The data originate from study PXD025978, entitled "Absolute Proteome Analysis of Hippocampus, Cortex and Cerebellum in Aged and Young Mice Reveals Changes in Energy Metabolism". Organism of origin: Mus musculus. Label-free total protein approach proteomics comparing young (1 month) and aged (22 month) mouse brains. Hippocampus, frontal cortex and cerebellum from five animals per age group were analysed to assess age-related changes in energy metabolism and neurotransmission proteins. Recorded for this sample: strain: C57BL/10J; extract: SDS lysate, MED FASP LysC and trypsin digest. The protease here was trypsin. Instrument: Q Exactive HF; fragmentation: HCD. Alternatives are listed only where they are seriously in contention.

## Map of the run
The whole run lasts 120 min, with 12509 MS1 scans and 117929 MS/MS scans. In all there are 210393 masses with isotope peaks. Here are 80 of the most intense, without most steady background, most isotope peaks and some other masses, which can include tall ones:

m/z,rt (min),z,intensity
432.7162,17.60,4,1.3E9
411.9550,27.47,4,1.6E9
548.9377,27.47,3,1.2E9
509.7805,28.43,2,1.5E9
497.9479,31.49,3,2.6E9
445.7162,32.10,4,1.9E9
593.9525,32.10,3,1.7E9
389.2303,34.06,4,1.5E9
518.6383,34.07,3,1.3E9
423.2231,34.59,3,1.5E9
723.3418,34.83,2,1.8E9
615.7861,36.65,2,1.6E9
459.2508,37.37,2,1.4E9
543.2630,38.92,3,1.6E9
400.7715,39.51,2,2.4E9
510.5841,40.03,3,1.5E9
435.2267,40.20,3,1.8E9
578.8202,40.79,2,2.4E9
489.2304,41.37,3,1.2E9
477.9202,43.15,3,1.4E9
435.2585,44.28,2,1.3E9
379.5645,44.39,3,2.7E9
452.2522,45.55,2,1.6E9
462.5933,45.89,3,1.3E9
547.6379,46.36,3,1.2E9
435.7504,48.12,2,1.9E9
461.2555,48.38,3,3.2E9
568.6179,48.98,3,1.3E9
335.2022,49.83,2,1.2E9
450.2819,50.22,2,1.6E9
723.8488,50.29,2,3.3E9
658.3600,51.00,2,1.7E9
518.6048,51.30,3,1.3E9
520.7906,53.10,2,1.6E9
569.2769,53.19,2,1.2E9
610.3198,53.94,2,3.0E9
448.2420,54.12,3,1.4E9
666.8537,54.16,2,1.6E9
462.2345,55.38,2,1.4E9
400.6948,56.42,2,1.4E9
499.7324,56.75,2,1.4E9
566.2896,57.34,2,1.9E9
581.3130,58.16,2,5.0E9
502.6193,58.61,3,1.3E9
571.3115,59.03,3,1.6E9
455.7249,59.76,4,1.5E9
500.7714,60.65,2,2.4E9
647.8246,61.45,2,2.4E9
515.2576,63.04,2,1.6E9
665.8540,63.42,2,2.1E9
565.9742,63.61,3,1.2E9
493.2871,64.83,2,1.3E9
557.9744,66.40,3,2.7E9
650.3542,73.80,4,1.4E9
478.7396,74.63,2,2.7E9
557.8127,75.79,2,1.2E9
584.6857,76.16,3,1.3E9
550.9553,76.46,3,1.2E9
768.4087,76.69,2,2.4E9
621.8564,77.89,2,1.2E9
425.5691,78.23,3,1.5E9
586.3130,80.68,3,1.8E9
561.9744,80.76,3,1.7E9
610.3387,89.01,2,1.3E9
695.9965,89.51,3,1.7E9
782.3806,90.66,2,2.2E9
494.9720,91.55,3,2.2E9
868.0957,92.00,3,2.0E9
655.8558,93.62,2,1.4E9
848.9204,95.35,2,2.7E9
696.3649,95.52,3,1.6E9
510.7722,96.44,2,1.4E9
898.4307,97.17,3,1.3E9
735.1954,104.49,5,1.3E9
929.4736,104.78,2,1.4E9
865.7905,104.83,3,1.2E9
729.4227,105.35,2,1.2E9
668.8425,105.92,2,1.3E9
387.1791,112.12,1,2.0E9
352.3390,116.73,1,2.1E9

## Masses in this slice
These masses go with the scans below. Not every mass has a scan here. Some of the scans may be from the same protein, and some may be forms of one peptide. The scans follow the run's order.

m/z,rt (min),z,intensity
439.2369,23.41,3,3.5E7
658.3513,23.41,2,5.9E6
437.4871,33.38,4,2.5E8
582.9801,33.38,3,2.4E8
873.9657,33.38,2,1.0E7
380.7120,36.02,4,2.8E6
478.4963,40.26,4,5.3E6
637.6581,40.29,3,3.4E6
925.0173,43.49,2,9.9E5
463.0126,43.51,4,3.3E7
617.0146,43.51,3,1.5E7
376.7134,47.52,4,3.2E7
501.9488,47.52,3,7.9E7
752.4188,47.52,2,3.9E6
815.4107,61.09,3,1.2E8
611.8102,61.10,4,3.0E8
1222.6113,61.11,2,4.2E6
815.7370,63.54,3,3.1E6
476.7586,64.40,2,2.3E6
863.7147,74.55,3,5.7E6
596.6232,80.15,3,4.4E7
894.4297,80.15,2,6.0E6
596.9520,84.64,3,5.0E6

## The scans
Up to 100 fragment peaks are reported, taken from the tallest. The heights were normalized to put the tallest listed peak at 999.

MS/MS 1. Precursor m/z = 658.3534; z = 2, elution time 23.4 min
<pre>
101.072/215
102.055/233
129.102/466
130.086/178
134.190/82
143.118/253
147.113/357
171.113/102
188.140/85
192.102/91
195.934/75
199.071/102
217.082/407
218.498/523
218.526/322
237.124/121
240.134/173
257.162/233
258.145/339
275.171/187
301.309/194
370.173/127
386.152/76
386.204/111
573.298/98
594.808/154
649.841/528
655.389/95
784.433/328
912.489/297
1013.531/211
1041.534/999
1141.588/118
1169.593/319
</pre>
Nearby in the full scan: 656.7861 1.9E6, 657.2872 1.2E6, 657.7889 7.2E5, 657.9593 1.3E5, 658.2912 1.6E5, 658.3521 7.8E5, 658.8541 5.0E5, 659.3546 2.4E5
Peak assignments:
y1 +K: 147.113
y2 +Q: 275.171
y9(2+): 573.298
b2 +GL: 171.113
b4 +QS: 386.204
b6 +RI: 655.389
b7 +E: 784.433
b8 +Q: 912.489
b9 +E: 1041.534
b10 +Q: 1169.593
y1-H2O: 129.102
y1-NH3: 130.086
y2-H2O: 257.162
y2-NH3: 258.145
a2: 143.118
p-NH3(2+): 649.841
imm Q: 101.072
imm E: 102.055
Interpretation: GLQSRIEQEQK
Assignment confidence: very strong
Competing matches: nothing close

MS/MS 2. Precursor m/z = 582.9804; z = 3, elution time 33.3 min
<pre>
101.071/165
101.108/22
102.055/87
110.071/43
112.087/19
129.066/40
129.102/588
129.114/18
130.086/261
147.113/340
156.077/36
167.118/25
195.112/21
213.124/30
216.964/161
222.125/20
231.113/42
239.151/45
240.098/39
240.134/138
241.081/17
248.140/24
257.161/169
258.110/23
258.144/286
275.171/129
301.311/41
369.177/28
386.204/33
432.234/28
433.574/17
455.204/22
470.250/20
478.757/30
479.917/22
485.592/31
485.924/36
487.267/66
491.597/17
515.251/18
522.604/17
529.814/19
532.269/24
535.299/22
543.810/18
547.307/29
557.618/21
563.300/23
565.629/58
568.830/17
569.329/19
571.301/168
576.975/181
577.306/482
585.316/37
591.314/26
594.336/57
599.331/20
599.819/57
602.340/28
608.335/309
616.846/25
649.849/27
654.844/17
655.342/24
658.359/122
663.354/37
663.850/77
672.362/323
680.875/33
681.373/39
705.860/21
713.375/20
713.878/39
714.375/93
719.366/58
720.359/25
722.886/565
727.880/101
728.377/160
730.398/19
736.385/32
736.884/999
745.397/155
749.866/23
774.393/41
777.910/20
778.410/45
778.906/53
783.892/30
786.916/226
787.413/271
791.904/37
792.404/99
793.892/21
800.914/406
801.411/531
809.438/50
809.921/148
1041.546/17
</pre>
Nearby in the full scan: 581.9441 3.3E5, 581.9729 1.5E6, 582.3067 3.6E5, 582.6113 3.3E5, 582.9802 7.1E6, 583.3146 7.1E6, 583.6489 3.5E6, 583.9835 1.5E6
Against scan 1, the neutral mass is about 431.23 Da heavier. Shared peaks include scan 1's y1 and y2. Moved by the same mass: that scan's b2 to 602.340 (b5 here).
Peak assignments:
y1 +K: 147.113
y2 +Q: 275.171
y4 +QE: 532.269
y6 +IE: 774.393
y11(2+): 658.359
b3 +QFR: 432.234
b5 +GL: 602.340
b6 +Q: 730.398
b8(2+) +SR: 487.267
b9(2+) +I: 543.810
b10(2+) +E: 608.335
b11(2+) +Q: 672.362
b12(2+) +E: 736.884
b13(2+) +Q: 800.914
y1-H2O: 129.102
y1-NH3: 130.086
y2-H2O: 257.161
y2-NH3: 258.144
y3-H2O: 386.204
y4-NH3: 515.251
b5-NH3: 585.316
b6-NH3: 713.375
b8-NH3(2+): 478.757
b9-NH3(2+): 535.299
b10-H2O(2+): 599.331
b10-NH3(2+): 599.819
b11-H2O(2+): 663.354
b11-NH3(2+): 663.850
b12-H2O(2+): 727.880
b12-NH3(2+): 728.377
b13-H2O(2+): 791.904
b13-NH3(2+): 792.404
a1: 101.071
a2: 248.140
p-H2O(3+): 576.975
p-NH3(3+): 577.306
int(EQ-H2O): 240.098
int(EQ): 258.110
imm K: 101.108
imm E: 102.055
imm R-NH3: 112.087
imm R: 129.114
b13(2+) M+1: 801.411
Interpretation: QFRGLQSRIEQEQK
Assignment confidence: very strong
Competing matches: nothing close

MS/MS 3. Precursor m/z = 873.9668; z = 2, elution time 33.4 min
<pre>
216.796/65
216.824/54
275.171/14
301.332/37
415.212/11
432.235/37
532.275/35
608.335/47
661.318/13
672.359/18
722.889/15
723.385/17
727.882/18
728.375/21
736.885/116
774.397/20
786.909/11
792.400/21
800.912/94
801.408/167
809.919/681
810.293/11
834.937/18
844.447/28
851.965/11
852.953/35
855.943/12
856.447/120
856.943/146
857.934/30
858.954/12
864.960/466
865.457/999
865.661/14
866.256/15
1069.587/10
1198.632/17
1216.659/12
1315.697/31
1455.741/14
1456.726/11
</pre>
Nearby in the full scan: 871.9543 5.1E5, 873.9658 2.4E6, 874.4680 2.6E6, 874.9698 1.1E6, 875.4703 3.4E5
Same neutral mass as scan 2, at another charge and at about the same time. Recurring here: that scan's b3, b10(2+), b11(2+), b12(2+), b13(2+), y2, y4 and y6.
Peak assignments:
y2 +QK: 275.171
y4 +QE: 532.275
y5 +E: 661.318
y6 +I: 774.397
y11: 1315.697
b3 +QFR: 432.235
b10(2+): 608.335
b11(2+) +Q: 672.359
b12(2+) +E: 736.885
b13(2+) +Q: 800.912
b3-NH3: 415.212
b9-NH3: 1069.587
b10-NH3: 1198.632
b12-NH3: 1455.741
b12-H2O(2+): 727.882
b12-NH3(2+): 728.375
b13-NH3(2+): 792.400
p-H2O(2+): 864.960
p-NH3(2+): 865.457
b13(2+) M+1: 801.408
Interpretation: QFRGLQSRIEQEQK
Assignment confidence: very strong
Competing matches: nothing close

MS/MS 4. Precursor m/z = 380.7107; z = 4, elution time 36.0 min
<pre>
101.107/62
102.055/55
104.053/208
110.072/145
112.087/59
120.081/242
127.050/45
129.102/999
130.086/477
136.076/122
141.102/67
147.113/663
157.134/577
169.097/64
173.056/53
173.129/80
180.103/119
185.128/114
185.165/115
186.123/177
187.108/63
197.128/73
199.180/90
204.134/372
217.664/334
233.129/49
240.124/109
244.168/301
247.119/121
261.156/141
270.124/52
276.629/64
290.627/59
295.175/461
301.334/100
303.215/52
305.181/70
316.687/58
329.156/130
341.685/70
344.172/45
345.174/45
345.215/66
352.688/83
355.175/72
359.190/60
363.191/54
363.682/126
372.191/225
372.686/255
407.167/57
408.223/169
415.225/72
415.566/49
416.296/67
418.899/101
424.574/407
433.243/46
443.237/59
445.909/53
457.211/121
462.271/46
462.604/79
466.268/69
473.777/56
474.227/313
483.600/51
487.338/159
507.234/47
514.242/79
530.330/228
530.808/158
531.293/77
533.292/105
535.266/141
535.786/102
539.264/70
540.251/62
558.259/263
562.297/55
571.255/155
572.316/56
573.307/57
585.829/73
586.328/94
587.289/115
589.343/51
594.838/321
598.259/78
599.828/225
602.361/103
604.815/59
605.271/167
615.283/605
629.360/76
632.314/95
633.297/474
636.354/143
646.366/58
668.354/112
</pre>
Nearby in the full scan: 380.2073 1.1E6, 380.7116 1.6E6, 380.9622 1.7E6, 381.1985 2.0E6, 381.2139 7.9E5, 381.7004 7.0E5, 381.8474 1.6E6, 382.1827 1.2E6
Peak assignments:
y1 +K: 147.113
y2 +R: 303.215
y3 +L: 416.296
y4 +A: 487.338
y4(2+): 244.168
y5 +D: 602.361
y8(2+) +RST: 473.777
y10(2+) +EL: 594.838
y11(2+) +M(+15.99): 668.354
y11(3+): 445.909
y12(3+) +L: 483.600
b2 +AL: 185.128
y1-H2O: 129.102
y1-NH3: 130.086
y10-H2O(2+): 585.829
y10-NH3(2+): 586.328
y11-CH4SO(2+): 636.354
a2: 157.134
imm K: 101.107
imm E: 102.055
imm M: 104.053
imm R-NH3: 112.087
Interpretation: ALM(+15.99)ELRSTDALRK
Assignment confidence: very strong
Competing matches: nothing close

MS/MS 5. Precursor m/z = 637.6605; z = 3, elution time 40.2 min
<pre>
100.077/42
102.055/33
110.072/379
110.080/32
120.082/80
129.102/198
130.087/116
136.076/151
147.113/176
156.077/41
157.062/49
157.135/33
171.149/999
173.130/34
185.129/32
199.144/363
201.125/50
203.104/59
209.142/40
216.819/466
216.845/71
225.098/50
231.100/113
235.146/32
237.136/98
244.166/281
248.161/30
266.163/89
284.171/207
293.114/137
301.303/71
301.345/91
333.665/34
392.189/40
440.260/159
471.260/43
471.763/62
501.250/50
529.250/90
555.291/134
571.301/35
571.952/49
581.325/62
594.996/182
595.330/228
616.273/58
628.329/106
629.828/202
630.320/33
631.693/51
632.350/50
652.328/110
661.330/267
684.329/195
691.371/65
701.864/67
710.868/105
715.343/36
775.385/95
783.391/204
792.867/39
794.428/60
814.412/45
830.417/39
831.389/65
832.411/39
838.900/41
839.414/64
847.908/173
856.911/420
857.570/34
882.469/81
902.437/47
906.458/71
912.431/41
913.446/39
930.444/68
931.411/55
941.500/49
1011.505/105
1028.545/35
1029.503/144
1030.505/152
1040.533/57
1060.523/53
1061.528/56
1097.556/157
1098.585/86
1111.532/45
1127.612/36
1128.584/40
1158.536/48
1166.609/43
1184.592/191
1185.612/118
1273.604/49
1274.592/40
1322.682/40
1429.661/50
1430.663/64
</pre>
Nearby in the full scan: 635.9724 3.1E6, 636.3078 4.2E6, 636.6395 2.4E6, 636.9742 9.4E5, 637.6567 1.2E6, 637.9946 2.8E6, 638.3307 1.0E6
Peak assignments:
y1 +K: 147.113
y2 +H: 284.171
y4 +GV: 440.260
y5 +N(+0.98): 555.291
y6 +E: 684.329
y7 +V: 783.391
y8 +V: 882.469
y10 +GT: 1040.533
y11 +G: 1097.556
y12 +S: 1184.592
y13(2+) +H: 661.330
y14(2+) +V: 710.868
y15(2+) +E: 775.385
y16(2+) +Y: 856.911
y17(2+) +V: 906.458
b2 +VV: 199.144
b7: 814.412
b10 +GGT: 1029.503
b11 +V: 1128.584
y1-H2O: 129.102
y1-NH3: 130.087
y2-H2O: 266.163
y6-H2O(2+): 333.665
y13-H2O(2+): 652.328
y14-H2O(2+): 701.864
y16-H2O(2+): 847.908
b10-H2O: 1011.505
a2: 171.149
int(TV-CO): 173.130
int(TV): 201.125
int(VH-CO): 209.142
int(HS): 225.098
int(VH): 237.136
int(YE): 293.114
imm E: 102.055
imm H: 110.072
imm Y: 136.076
b10 M+1: 1030.505
Interpretation: VVYEVHSGGTVVEN(+0.98)GVHK
Assignment confidence: very strong
Competing matches: nothing close

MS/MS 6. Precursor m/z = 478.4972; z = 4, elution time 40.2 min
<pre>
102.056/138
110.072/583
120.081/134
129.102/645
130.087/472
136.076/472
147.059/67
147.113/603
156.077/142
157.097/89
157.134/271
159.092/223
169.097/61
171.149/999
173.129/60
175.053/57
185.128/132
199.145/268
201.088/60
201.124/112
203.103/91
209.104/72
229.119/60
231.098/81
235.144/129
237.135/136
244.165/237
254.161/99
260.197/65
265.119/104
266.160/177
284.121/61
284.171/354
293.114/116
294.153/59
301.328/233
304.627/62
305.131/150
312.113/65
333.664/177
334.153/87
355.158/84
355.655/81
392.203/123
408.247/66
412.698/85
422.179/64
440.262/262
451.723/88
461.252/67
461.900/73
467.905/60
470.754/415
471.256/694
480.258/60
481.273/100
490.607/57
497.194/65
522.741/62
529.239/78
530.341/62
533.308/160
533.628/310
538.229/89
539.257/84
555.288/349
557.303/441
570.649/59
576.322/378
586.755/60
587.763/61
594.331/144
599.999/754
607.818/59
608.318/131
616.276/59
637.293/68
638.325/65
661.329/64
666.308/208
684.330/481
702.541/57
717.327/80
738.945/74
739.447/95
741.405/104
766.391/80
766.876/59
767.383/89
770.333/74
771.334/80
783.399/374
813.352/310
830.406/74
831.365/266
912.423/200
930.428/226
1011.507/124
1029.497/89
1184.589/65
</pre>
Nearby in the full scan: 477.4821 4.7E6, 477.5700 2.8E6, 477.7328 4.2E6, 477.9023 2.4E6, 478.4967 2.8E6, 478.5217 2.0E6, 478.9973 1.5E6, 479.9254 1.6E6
Same neutral mass as scan 5, in a different charge state and at about the same time. The peaks in common include scan 5's y1, y2, y4, y5, y6, y7, y12 and y13(2+).
Peak assignments:
y1 +K: 147.113
y2 +H: 284.171
y4 +GV: 440.262
y5 +N(+0.98): 555.288
y6 +E: 684.330
y7 +V: 783.399
y7(2+): 392.203
y12: 1184.589
y13(2+) +H: 661.329
b2 +VV: 199.145
b10: 1029.497
y1-H2O: 129.102
y1-NH3: 130.087
y2-H2O: 266.160
y6-H2O(2+): 333.664
y6-NH3(2+): 334.153
y15-NH3(2+): 766.876
a2: 171.149
int(GVH): 294.153
int(YEVH): 529.239
imm E: 102.056
imm H: 110.072
imm Y: 136.076
y15-NH3(2+) M+1: 767.383
Interpretation: VVYEVHSGGTVVEN(+0.98)GVHK
Assignment confidence: very strong
Competing matches: nothing close

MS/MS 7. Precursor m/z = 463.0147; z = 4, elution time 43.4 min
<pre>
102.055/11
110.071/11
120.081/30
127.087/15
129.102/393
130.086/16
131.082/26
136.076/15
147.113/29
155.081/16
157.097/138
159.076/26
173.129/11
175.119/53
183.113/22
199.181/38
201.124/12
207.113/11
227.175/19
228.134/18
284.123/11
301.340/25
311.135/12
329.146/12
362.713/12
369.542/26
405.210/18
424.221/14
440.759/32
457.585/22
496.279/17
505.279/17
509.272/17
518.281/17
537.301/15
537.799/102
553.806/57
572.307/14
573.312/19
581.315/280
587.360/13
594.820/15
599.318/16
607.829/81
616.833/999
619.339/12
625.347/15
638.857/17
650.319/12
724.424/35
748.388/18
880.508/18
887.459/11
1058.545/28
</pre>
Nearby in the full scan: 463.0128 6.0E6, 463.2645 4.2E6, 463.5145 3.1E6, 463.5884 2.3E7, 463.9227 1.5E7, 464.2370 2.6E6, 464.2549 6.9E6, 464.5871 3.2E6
Peak assignments:
y1 +K: 147.113
y5: 587.360
y6 +H: 724.424
y6(2+): 362.713
y8 +GV: 880.508
y8(2+): 440.759
y9(2+) +E: 505.279
y10(2+) +P: 553.806
y10(3+): 369.542
y12(2+) +IG: 638.857
b2 +IL: 227.175
y1-H2O: 129.102
y1-NH3: 130.086
y9-H2O(2+): 496.279
y11-H2O(2+): 573.312
a2: 199.181
imm E: 102.055
imm H: 110.071
Interpretation: ILSASTIGPEGVHQRGVK
Assignment confidence: strong
Competing matches: nothing close

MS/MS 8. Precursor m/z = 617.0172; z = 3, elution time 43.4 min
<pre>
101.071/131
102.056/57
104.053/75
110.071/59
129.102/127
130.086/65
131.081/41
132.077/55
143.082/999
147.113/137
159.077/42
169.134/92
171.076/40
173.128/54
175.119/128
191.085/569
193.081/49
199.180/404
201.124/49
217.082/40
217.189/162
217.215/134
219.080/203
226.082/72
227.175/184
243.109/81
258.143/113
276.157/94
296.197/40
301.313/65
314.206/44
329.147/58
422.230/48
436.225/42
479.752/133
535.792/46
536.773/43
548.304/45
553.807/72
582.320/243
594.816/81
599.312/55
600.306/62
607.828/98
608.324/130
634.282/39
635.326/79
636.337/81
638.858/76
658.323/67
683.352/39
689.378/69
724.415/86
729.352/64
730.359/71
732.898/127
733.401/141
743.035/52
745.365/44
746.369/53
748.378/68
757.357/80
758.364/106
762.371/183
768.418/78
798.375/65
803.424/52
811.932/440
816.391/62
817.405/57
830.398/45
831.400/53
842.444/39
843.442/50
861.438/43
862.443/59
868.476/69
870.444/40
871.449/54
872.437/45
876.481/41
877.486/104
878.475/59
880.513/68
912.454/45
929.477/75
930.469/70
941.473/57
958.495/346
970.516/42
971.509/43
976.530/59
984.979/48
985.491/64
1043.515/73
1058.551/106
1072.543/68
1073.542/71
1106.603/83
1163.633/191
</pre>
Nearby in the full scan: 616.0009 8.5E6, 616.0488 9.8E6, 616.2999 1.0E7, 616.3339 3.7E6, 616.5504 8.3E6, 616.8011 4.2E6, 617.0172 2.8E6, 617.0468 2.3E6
Same neutral mass as scan 7, in a different charge state and at about the same time. Shared peaks include scan 7's b2, y1, y6, y8, y10(2+) and y12(2+).
Peak assignments:
y1 +K: 147.113
y6: 724.415
y8 +GV: 880.513
y10 +PE: 1106.603
y10(2+): 553.807
y11 +G: 1163.633
y11(2+): 582.320
y12(2+) +I: 638.858
y13(2+) +T: 689.378
y14(2+) +S: 732.898
y15(2+) +A: 768.418
y16(2+) +S: 811.932
y17(2+) +L: 868.476
b2 +IL: 227.175
b3 +S: 314.206
y1-H2O: 129.102
y1-NH3: 130.086
y16-NH3(2+): 803.424
b3-H2O: 296.197
b17-NH3(2+): 843.442
a2: 199.180
imm Q: 101.071
imm E: 102.056
imm H: 110.071
y14(2+) M+1: 733.401
Interpretation: ILSASTIGPEGVHQRGVK
Assignment confidence: very strong
Competing matches: nothing close
Probably mixed in: GTGREQQIVIQSSGGLSK, 3+, precursor 615.67. Ions: b2 159.077, y6 548.304, b7 757.357, b8 870.444, y9 876.481

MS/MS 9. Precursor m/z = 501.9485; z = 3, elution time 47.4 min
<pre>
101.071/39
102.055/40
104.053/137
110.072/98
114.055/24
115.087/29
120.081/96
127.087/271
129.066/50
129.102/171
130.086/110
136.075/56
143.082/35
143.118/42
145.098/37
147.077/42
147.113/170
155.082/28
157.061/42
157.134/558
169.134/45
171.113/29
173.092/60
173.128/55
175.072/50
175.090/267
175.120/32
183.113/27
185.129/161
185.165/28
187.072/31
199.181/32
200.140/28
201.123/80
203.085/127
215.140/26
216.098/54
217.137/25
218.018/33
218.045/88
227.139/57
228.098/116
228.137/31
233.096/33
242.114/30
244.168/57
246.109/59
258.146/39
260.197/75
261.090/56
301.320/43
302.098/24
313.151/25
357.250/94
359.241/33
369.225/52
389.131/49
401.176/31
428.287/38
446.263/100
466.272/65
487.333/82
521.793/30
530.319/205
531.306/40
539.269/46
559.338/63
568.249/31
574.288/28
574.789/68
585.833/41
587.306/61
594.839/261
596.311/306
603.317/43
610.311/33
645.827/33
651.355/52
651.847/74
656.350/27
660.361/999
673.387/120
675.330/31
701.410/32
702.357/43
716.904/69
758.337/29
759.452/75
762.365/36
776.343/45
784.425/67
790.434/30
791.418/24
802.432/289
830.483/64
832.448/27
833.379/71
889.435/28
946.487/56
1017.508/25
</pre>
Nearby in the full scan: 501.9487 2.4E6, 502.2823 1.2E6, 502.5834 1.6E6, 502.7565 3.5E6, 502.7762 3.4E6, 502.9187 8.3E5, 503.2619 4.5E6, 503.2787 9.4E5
Compared with scan 4, this peptide measures about 15.99 Da lighter. The peaks in common include scan 4's b2, y1, y4, y4(2+) and y10(2+). Shifted by that mass, divided by the ion's charge: that scan's y11(2+) to 660.361.
Peak assignments:
y1 +K: 147.113
y4 +ALR: 487.333
y4(2+): 244.168
y7 +STD: 790.434
y9(2+) +LR: 530.319
y10(2+) +E: 594.839
y11(2+) +M: 660.361
y12(2+) +L: 716.904
b2 +AL: 185.129
b9: 1017.508
y1-H2O: 129.102
y1-NH3: 130.086
y3-NH3(2+): 200.140
y9-NH3(2+): 521.793
y10-H2O(2+): 585.833
y11-H2O(2+): 651.355
y11-NH3(2+): 651.847
a2: 157.134
imm E: 102.055
imm M: 104.053
Interpretation: ALMELRSTDALRK
Assignment confidence: very strong
Competing matches: nothing close

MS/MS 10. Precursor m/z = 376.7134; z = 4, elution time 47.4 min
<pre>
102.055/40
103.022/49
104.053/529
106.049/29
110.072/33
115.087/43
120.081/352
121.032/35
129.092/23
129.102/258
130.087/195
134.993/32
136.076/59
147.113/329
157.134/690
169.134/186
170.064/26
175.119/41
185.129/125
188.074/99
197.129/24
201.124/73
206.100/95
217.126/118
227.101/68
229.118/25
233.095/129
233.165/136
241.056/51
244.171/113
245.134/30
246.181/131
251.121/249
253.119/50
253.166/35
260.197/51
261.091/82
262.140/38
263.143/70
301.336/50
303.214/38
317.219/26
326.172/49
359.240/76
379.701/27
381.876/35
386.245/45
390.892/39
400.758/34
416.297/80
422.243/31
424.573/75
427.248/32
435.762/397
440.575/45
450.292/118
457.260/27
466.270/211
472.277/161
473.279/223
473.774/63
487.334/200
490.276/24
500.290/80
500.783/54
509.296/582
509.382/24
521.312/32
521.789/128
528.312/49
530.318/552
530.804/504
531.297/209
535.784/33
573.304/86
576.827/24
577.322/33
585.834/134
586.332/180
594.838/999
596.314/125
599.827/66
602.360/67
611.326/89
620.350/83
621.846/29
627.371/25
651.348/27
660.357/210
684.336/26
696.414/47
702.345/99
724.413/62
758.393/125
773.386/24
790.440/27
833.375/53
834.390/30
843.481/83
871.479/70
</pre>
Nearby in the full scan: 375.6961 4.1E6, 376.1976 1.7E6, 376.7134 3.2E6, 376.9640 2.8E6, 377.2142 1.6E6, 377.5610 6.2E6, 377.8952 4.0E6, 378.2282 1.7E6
Same neutral mass as scan 9, in a different charge state and at about the same time. The peaks in common include that scan's b2, y1, y4, y4(2+), y7, y9(2+), y10(2+) and y11(2+).
Peak assignments:
y1 +K: 147.113
y2 +R: 303.214
y3 +L: 416.297
y4 +A: 487.334
y4(2+): 244.171
y5 +D: 602.360
y7 +ST: 790.440
y8(2+) +R: 473.774
y9(2+) +L: 530.318
y10(2+) +E: 594.838
y11(2+) +M: 660.357
y11(3+): 440.575
b2 +AL: 185.129
y1-H2O: 129.102
y1-NH3: 130.087
y9-H2O(2+): 521.312
y10-H2O(2+): 585.834
y11-H2O(2+): 651.348
a2: 157.134
imm E: 102.055
imm M: 104.053
y10-H2O(2+) M+1: 586.332
Interpretation: ALMELRSTDALRK
Assignment confidence: very strong
Competing matches: nothing close

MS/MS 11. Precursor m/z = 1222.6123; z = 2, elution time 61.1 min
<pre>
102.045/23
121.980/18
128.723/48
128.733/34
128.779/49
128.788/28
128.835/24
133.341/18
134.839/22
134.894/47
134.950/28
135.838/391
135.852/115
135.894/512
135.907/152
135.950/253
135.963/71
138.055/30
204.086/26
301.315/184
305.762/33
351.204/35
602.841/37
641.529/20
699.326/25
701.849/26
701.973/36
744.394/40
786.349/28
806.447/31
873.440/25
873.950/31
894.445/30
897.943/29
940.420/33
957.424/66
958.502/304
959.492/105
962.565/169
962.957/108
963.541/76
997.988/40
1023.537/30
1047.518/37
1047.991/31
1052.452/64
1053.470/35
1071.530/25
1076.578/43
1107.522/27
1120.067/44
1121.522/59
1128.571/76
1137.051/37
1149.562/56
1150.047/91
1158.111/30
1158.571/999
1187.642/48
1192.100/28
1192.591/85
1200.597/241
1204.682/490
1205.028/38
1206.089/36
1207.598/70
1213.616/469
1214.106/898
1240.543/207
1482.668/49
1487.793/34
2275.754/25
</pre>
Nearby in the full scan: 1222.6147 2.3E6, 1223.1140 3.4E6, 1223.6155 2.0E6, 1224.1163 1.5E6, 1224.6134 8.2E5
Peak assignments:
y3 +FGK: 351.204
y7: 806.447
y8 +R: 962.565
y10 +LE: 1204.682
y13 +PAD: 1487.793
y13(2+): 744.394
y16(2+) +SGN: 873.440
y18(2+) +GL: 958.502
y21(2+) +PNE: 1128.571
b7: 699.326
b8 +S: 786.349
b10 +GN: 957.424
b13 +PAD: 1240.543
b15 +LE: 1482.668
b17(2+) +RR: 897.943
b19(2+) +EA: 997.988
b20(2+) +V: 1047.518
b22(2+) +FG: 1149.562
y10-NH3: 1187.642
y20-NH3(2+): 1071.530
y21-NH3(2+): 1120.067
b12-H2O: 1107.522
p-H2O(2+): 1213.616
p-NH3(2+): 1214.106
Interpretation: TSPNEGLSGNPADLERREAVFGK
Assignment confidence: very strong
Competing matches: nothing close

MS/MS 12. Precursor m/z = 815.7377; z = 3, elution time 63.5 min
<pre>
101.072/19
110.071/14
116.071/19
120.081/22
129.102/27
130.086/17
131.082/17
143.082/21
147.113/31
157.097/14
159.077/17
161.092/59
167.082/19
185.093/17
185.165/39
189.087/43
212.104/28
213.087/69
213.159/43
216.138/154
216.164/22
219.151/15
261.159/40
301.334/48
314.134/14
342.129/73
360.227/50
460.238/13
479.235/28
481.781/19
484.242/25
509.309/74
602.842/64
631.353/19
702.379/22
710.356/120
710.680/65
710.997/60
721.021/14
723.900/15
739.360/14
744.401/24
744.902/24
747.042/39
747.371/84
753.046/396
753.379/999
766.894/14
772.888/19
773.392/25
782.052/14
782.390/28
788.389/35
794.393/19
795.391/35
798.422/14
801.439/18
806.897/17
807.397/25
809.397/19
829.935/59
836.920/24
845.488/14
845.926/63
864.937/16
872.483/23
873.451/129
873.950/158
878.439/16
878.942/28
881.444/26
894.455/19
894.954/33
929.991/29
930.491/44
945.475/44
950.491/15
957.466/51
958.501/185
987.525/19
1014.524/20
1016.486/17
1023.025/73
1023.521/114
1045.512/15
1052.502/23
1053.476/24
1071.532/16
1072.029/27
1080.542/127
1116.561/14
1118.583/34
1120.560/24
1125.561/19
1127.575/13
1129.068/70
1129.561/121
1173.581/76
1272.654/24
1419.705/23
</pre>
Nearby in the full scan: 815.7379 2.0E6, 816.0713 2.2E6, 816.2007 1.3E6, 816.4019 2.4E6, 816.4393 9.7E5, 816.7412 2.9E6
Peak assignments:
y1 +K: 147.113
y5(2+): 261.159
y8(2+) +RRE: 481.781
y10(2+) +LE: 602.842
y13(2+) +PAD: 744.401
y15(2+) +GN: 829.935
y16(2+) +S: 873.451
y17(2+) +L: 929.991
y18(2+) +G: 958.501
y19(2+) +E: 1023.025
y20(2+) +N(+0.98): 1080.542
y21(2+) +P: 1129.068
y21(3+): 753.046
y22(3+) +S: 782.052
b2 +TS: 189.087
y1-H2O: 129.102
y1-NH3: 130.086
y16-NH3(2+): 864.937
y19-NH3(2+): 1014.524
y20-H2O(2+): 1071.532
y20-NH3(2+): 1072.029
y21-NH3(2+): 1120.560
a2: 161.092
int(PN(+0.98)E): 342.129
imm F: 120.081
y13(2+) M+1: 744.902
y21(3+) M+1: 753.379
y22(3+) M+1: 782.390
y16(2+) M+1: 873.950
y17(2+) M+1: 930.491
y19(2+) M+1: 1023.521
y21(2+) M+1: 1129.561
Interpretation: TSPN(+0.98)EGLSGNPADLERREAVFGK
Assignment confidence: weak
Competing matches: nothing close

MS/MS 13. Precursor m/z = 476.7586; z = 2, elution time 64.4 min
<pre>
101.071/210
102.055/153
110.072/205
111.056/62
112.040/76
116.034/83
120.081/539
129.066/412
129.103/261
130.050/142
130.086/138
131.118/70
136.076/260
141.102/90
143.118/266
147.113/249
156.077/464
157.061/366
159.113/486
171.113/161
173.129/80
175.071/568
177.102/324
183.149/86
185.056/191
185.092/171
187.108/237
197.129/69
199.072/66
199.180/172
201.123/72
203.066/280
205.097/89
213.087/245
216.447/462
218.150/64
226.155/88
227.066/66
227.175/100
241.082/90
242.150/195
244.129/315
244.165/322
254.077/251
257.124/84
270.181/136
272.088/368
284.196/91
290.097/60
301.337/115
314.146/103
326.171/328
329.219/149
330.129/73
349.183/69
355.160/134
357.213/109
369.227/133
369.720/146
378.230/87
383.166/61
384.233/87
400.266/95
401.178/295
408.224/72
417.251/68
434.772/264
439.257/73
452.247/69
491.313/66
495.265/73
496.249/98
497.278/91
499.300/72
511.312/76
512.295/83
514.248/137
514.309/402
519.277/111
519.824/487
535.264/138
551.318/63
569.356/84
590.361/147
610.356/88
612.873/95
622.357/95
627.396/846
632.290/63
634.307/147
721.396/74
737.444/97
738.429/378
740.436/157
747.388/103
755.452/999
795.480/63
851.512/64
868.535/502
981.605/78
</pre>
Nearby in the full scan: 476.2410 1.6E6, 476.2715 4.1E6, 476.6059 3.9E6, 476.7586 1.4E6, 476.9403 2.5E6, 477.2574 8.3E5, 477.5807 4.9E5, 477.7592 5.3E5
Peak assignments:
y1 +H: 156.077
y2 +T: 257.124
y3 +G: 314.146
y4 +S: 401.178
y7 +LLL: 740.436
b2 +DP: 213.087
b3 +L: 326.171
b4 +L: 439.257
y4-H2O: 383.166
y5-H2O: 496.249
a2: 185.092
imm H: 110.072
Interpretation: DPLLLSGTH
Assignment confidence: strong
Competing matches: nothing close

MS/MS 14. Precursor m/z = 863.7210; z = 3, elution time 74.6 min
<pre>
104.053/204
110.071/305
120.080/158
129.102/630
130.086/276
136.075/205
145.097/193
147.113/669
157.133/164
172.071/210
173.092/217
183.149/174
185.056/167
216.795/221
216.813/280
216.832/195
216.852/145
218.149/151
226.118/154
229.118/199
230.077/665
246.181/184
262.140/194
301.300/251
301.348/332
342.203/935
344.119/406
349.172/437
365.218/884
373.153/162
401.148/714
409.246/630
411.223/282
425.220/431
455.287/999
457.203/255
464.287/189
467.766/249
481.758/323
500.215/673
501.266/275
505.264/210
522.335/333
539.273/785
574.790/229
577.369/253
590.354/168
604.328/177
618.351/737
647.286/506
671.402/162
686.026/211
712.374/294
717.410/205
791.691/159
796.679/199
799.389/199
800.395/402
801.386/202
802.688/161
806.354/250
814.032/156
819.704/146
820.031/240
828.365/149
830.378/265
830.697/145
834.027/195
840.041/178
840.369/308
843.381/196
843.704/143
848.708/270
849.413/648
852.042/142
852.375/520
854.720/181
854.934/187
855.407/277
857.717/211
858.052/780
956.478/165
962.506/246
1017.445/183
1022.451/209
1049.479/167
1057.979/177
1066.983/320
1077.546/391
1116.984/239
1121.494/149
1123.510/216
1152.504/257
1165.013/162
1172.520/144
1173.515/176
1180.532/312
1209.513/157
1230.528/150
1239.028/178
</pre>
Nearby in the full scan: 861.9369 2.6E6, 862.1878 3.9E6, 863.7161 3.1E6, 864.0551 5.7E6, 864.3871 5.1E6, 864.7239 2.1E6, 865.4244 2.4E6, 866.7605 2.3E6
Peak assignments:
y1 +K: 147.113
y2 +D: 262.140
y3 +S: 349.172
y12: 1209.513
y19(2+): 1017.445
y20(2+) +V: 1066.983
y21(2+) +L: 1123.510
y22(2+) +N: 1180.532
b2 +DN: 230.077
b3 +N: 344.119
b4 +L: 457.203
b6 +VR: 712.374
b7(2+) +H: 425.220
b8 +L: 962.506
b8(2+): 481.758
b9 +D: 1077.546
b9(2+): 539.273
b10(2+) +A: 574.790
b15(2+): 843.381
y1-H2O: 129.102
y1-NH3: 130.086
y20-H2O(2+): 1057.979
b14-NH3(2+): 806.354
p-H2O(3+): 857.717
p-NH3(3+): 858.052
int(AT(-18.01)A): 226.118
imm M: 104.053
imm H: 110.071
Interpretation: DNNLVRHLDACETM(+15.99)GNAT(-18.01)AICSDK
Assignment confidence: weak
Competing matches: DNNLVRHLDACET(-18.01)M(+15.99)GNATAICSDK (very weak); DNNLVRHLDACE(-18.01)TM(+15.99)GNATAICSDK (very weak)

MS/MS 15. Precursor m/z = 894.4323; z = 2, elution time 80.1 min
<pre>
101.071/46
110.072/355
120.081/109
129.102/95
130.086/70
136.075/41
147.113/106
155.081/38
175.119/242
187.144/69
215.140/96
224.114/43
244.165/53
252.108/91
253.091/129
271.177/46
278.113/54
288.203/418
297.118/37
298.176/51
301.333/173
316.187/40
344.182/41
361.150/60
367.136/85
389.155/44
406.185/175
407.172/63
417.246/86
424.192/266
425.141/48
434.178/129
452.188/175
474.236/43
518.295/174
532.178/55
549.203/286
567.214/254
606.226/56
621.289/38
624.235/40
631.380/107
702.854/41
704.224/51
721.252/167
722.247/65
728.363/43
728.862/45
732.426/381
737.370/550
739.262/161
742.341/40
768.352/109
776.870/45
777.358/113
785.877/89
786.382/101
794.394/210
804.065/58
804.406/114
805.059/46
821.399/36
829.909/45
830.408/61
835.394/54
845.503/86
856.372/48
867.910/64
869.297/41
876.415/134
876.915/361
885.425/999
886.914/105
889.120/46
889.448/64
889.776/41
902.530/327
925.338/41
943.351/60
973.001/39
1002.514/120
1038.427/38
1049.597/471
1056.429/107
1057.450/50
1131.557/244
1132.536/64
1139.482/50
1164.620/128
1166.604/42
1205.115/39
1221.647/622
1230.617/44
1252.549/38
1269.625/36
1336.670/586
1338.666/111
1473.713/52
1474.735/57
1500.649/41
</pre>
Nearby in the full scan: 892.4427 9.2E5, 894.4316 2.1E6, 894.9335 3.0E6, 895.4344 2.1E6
Peak assignments:
y1 +R: 175.119
y2 +L: 288.203
y3 +E: 417.246
y4 +T: 518.295
y5 +L: 631.380
y6 +T: 732.426
y7 +I: 845.503
y8 +G: 902.530
y9 +F: 1049.597
y10 +D: 1164.620
y11 +G: 1221.647
y12 +D: 1336.670
y13 +H: 1473.713
y13(2+): 737.370
y14(2+) +N: 794.394
y15(2+) +A: 829.909
b4: 452.188
b5 +D: 567.214
b6 +G: 624.235
b7 +D: 739.262
b9 +FG: 943.351
b10 +I: 1056.429
b14: 1500.649
y2-NH3: 271.177
y13-H2O(2+): 728.363
y13-NH3(2+): 728.862
y14-NH3(2+): 785.877
y15-NH3(2+): 821.399
b3-H2O: 297.118
b4-H2O: 434.178
b5-H2O: 549.203
b6-H2O: 606.226
b7-H2O: 721.252
b8-NH3: 869.297
b9-H2O: 925.338
b10-H2O: 1038.427
b11-H2O: 1139.482
b12-H2O: 1252.549
a4: 424.192
p-H2O(2+): 885.425
int(IT-CO): 187.144
int(IT): 215.140
int(NH-CO): 224.114
int(NH): 252.108
int(HD): 253.091
int(TLT-H2O): 298.176
int(TLT): 316.187
int(LTE): 344.182
int(NHD): 367.136
int(HDGD): 425.141
imm H: 110.072
imm F: 120.081
y14-NH3(2+) M+1: 786.382
y15(2+) M+1: 830.408
Interpretation: EANHDGDFGITLTELR
Assignment confidence: very strong
Competing matches: nothing close

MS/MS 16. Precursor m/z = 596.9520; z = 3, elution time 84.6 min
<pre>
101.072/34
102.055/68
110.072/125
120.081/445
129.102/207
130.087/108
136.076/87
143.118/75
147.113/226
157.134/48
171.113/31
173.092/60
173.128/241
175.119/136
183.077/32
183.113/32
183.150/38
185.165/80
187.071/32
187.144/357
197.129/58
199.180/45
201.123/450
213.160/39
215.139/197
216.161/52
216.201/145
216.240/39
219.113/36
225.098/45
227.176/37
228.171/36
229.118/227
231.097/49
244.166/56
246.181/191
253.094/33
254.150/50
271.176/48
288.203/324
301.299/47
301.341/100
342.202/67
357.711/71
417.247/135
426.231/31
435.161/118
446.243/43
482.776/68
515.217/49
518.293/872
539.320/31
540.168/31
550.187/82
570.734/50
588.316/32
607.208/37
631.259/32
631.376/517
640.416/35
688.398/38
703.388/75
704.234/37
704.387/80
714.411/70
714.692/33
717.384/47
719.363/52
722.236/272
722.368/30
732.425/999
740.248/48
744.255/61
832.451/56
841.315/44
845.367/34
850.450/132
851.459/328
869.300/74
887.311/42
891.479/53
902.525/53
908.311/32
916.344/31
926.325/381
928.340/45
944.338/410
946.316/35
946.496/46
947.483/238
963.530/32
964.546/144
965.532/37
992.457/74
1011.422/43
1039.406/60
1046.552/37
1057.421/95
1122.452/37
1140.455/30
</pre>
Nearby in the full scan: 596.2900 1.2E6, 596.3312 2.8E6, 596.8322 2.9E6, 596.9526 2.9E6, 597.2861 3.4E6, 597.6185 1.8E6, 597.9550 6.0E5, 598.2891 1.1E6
Compared with scan 15, this peptide measures about 0.98 Da heavier. The peaks in common include that scan's y1, y2, y3, y4, y5, y6 and y8. Moved by the same mass: scan 15's b7 to 740.248, b9 to 944.338, b10 to 1057.421.
Peak assignments:
y1 +R: 175.119
y2 +L: 288.203
y3 +E: 417.247
y4 +T: 518.293
y5 +L: 631.376
y6 +T: 732.425
y8 +GI: 902.525
b7: 740.248
b8 +F: 887.311
b9 +G: 944.338
b10 +I: 1057.421
y2-NH3: 271.176
y6-H2O: 714.411
y6-H2O(2+): 357.711
b2-H2O: 183.077
b4-H2O: 435.161
b5-H2O: 550.187
b6-H2O: 607.208
b7-H2O: 722.236
b8-H2O: 869.300
b9-H2O: 926.325
b10-H2O: 1039.406
b11-H2O: 1140.455
b11-H2O(2+): 570.734
a1: 102.055
a2: 173.092
a9: 916.344
int(GI-CO): 143.118
int(GI): 171.113
int(AN(+0.98)): 187.071
int(IT-CO): 187.144
int(IT-H2O): 197.129
int(IT): 215.139
int(N(+0.98)H-CO): 225.098
int(TE): 231.097
int(N(+0.98)H): 253.094
imm H: 110.072
imm F: 120.081
Interpretation: EAN(+0.98)HDGDFGITLTELR
Assignment confidence: strong
Competing matches: nothing close

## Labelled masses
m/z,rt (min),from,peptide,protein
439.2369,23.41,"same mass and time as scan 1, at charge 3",GLQSRIEQEQK,Atp2b1 (or a close relative)
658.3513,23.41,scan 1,GLQSRIEQEQK,Atp2b1 (or a close relative)
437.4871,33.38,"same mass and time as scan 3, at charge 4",QFRGLQSRIEQEQK,Atp2b1 (or a close relative)
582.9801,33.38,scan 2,QFRGLQSRIEQEQK,Atp2b1 (or a close relative)
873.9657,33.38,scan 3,QFRGLQSRIEQEQK,Atp2b1 (or a close relative)
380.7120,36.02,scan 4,ALM(+15.99)ELRSTDALRK,Atp2b1
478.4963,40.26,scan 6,VVYEVHSGGTVVEN(+0.98)GVHK,Pakap
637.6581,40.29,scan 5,VVYEVHSGGTVVEN(+0.98)GVHK,Pakap
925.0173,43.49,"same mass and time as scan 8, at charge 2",ILSASTIGPEGVHQRGVK,Pakap
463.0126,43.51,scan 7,ILSASTIGPEGVHQRGVK,Pakap
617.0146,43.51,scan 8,ILSASTIGPEGVHQRGVK,Pakap
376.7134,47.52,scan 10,ALMELRSTDALRK,Atp2b1
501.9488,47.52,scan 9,ALMELRSTDALRK,Atp2b1
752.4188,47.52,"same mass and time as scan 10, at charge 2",ALMELRSTDALRK,Atp2b1
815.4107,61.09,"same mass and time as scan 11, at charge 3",TSPNEGLSGNPADLERREAVFGK,Atp2b1
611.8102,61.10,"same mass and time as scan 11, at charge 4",TSPNEGLSGNPADLERREAVFGK,Atp2b1
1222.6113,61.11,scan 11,TSPNEGLSGNPADLERREAVFGK,Atp2b1
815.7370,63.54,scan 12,TSPN(+0.98)EGLSGNPADLERREAVFGK (only a guess),"Atp2b1, if the peptide is right"
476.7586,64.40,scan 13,DPLLLSGTH,Atp2b1
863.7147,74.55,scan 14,DNNLVRHLDACETM(+15.99)GNAT(-18.01)AICSDK (only a guess),"Atp2b1 (or a close relative), if the peptide is right"
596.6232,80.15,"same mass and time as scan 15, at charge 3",EANHDGDFGITLTELR,Atp2b1
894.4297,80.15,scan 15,EANHDGDFGITLTELR,Atp2b1
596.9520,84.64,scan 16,EAN(+0.98)HDGDFGITLTELR,Atp2b1

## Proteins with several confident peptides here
- Scans 1, 2, 3, 4, 9, 10, 11, 13, 15 and 16: 6 peptides of Plasma membrane calcium-transporting ATPase 1 (Atp2b1, G5E829). These scans cover residues 20-48, 65-87, 180-193 and 257-265 of its 1220 residues. 2 of the peptides could also come from a close relative. Scans 12 and 14 may belong here too.
- Scans 5, 6, 7 and 8: 2 peptides of Isoform 7 of PALM2-AKAP2 fusion protein (Pakap, O54931-7). These scans cover residues 151-168 and 176-193 of its 376 residues.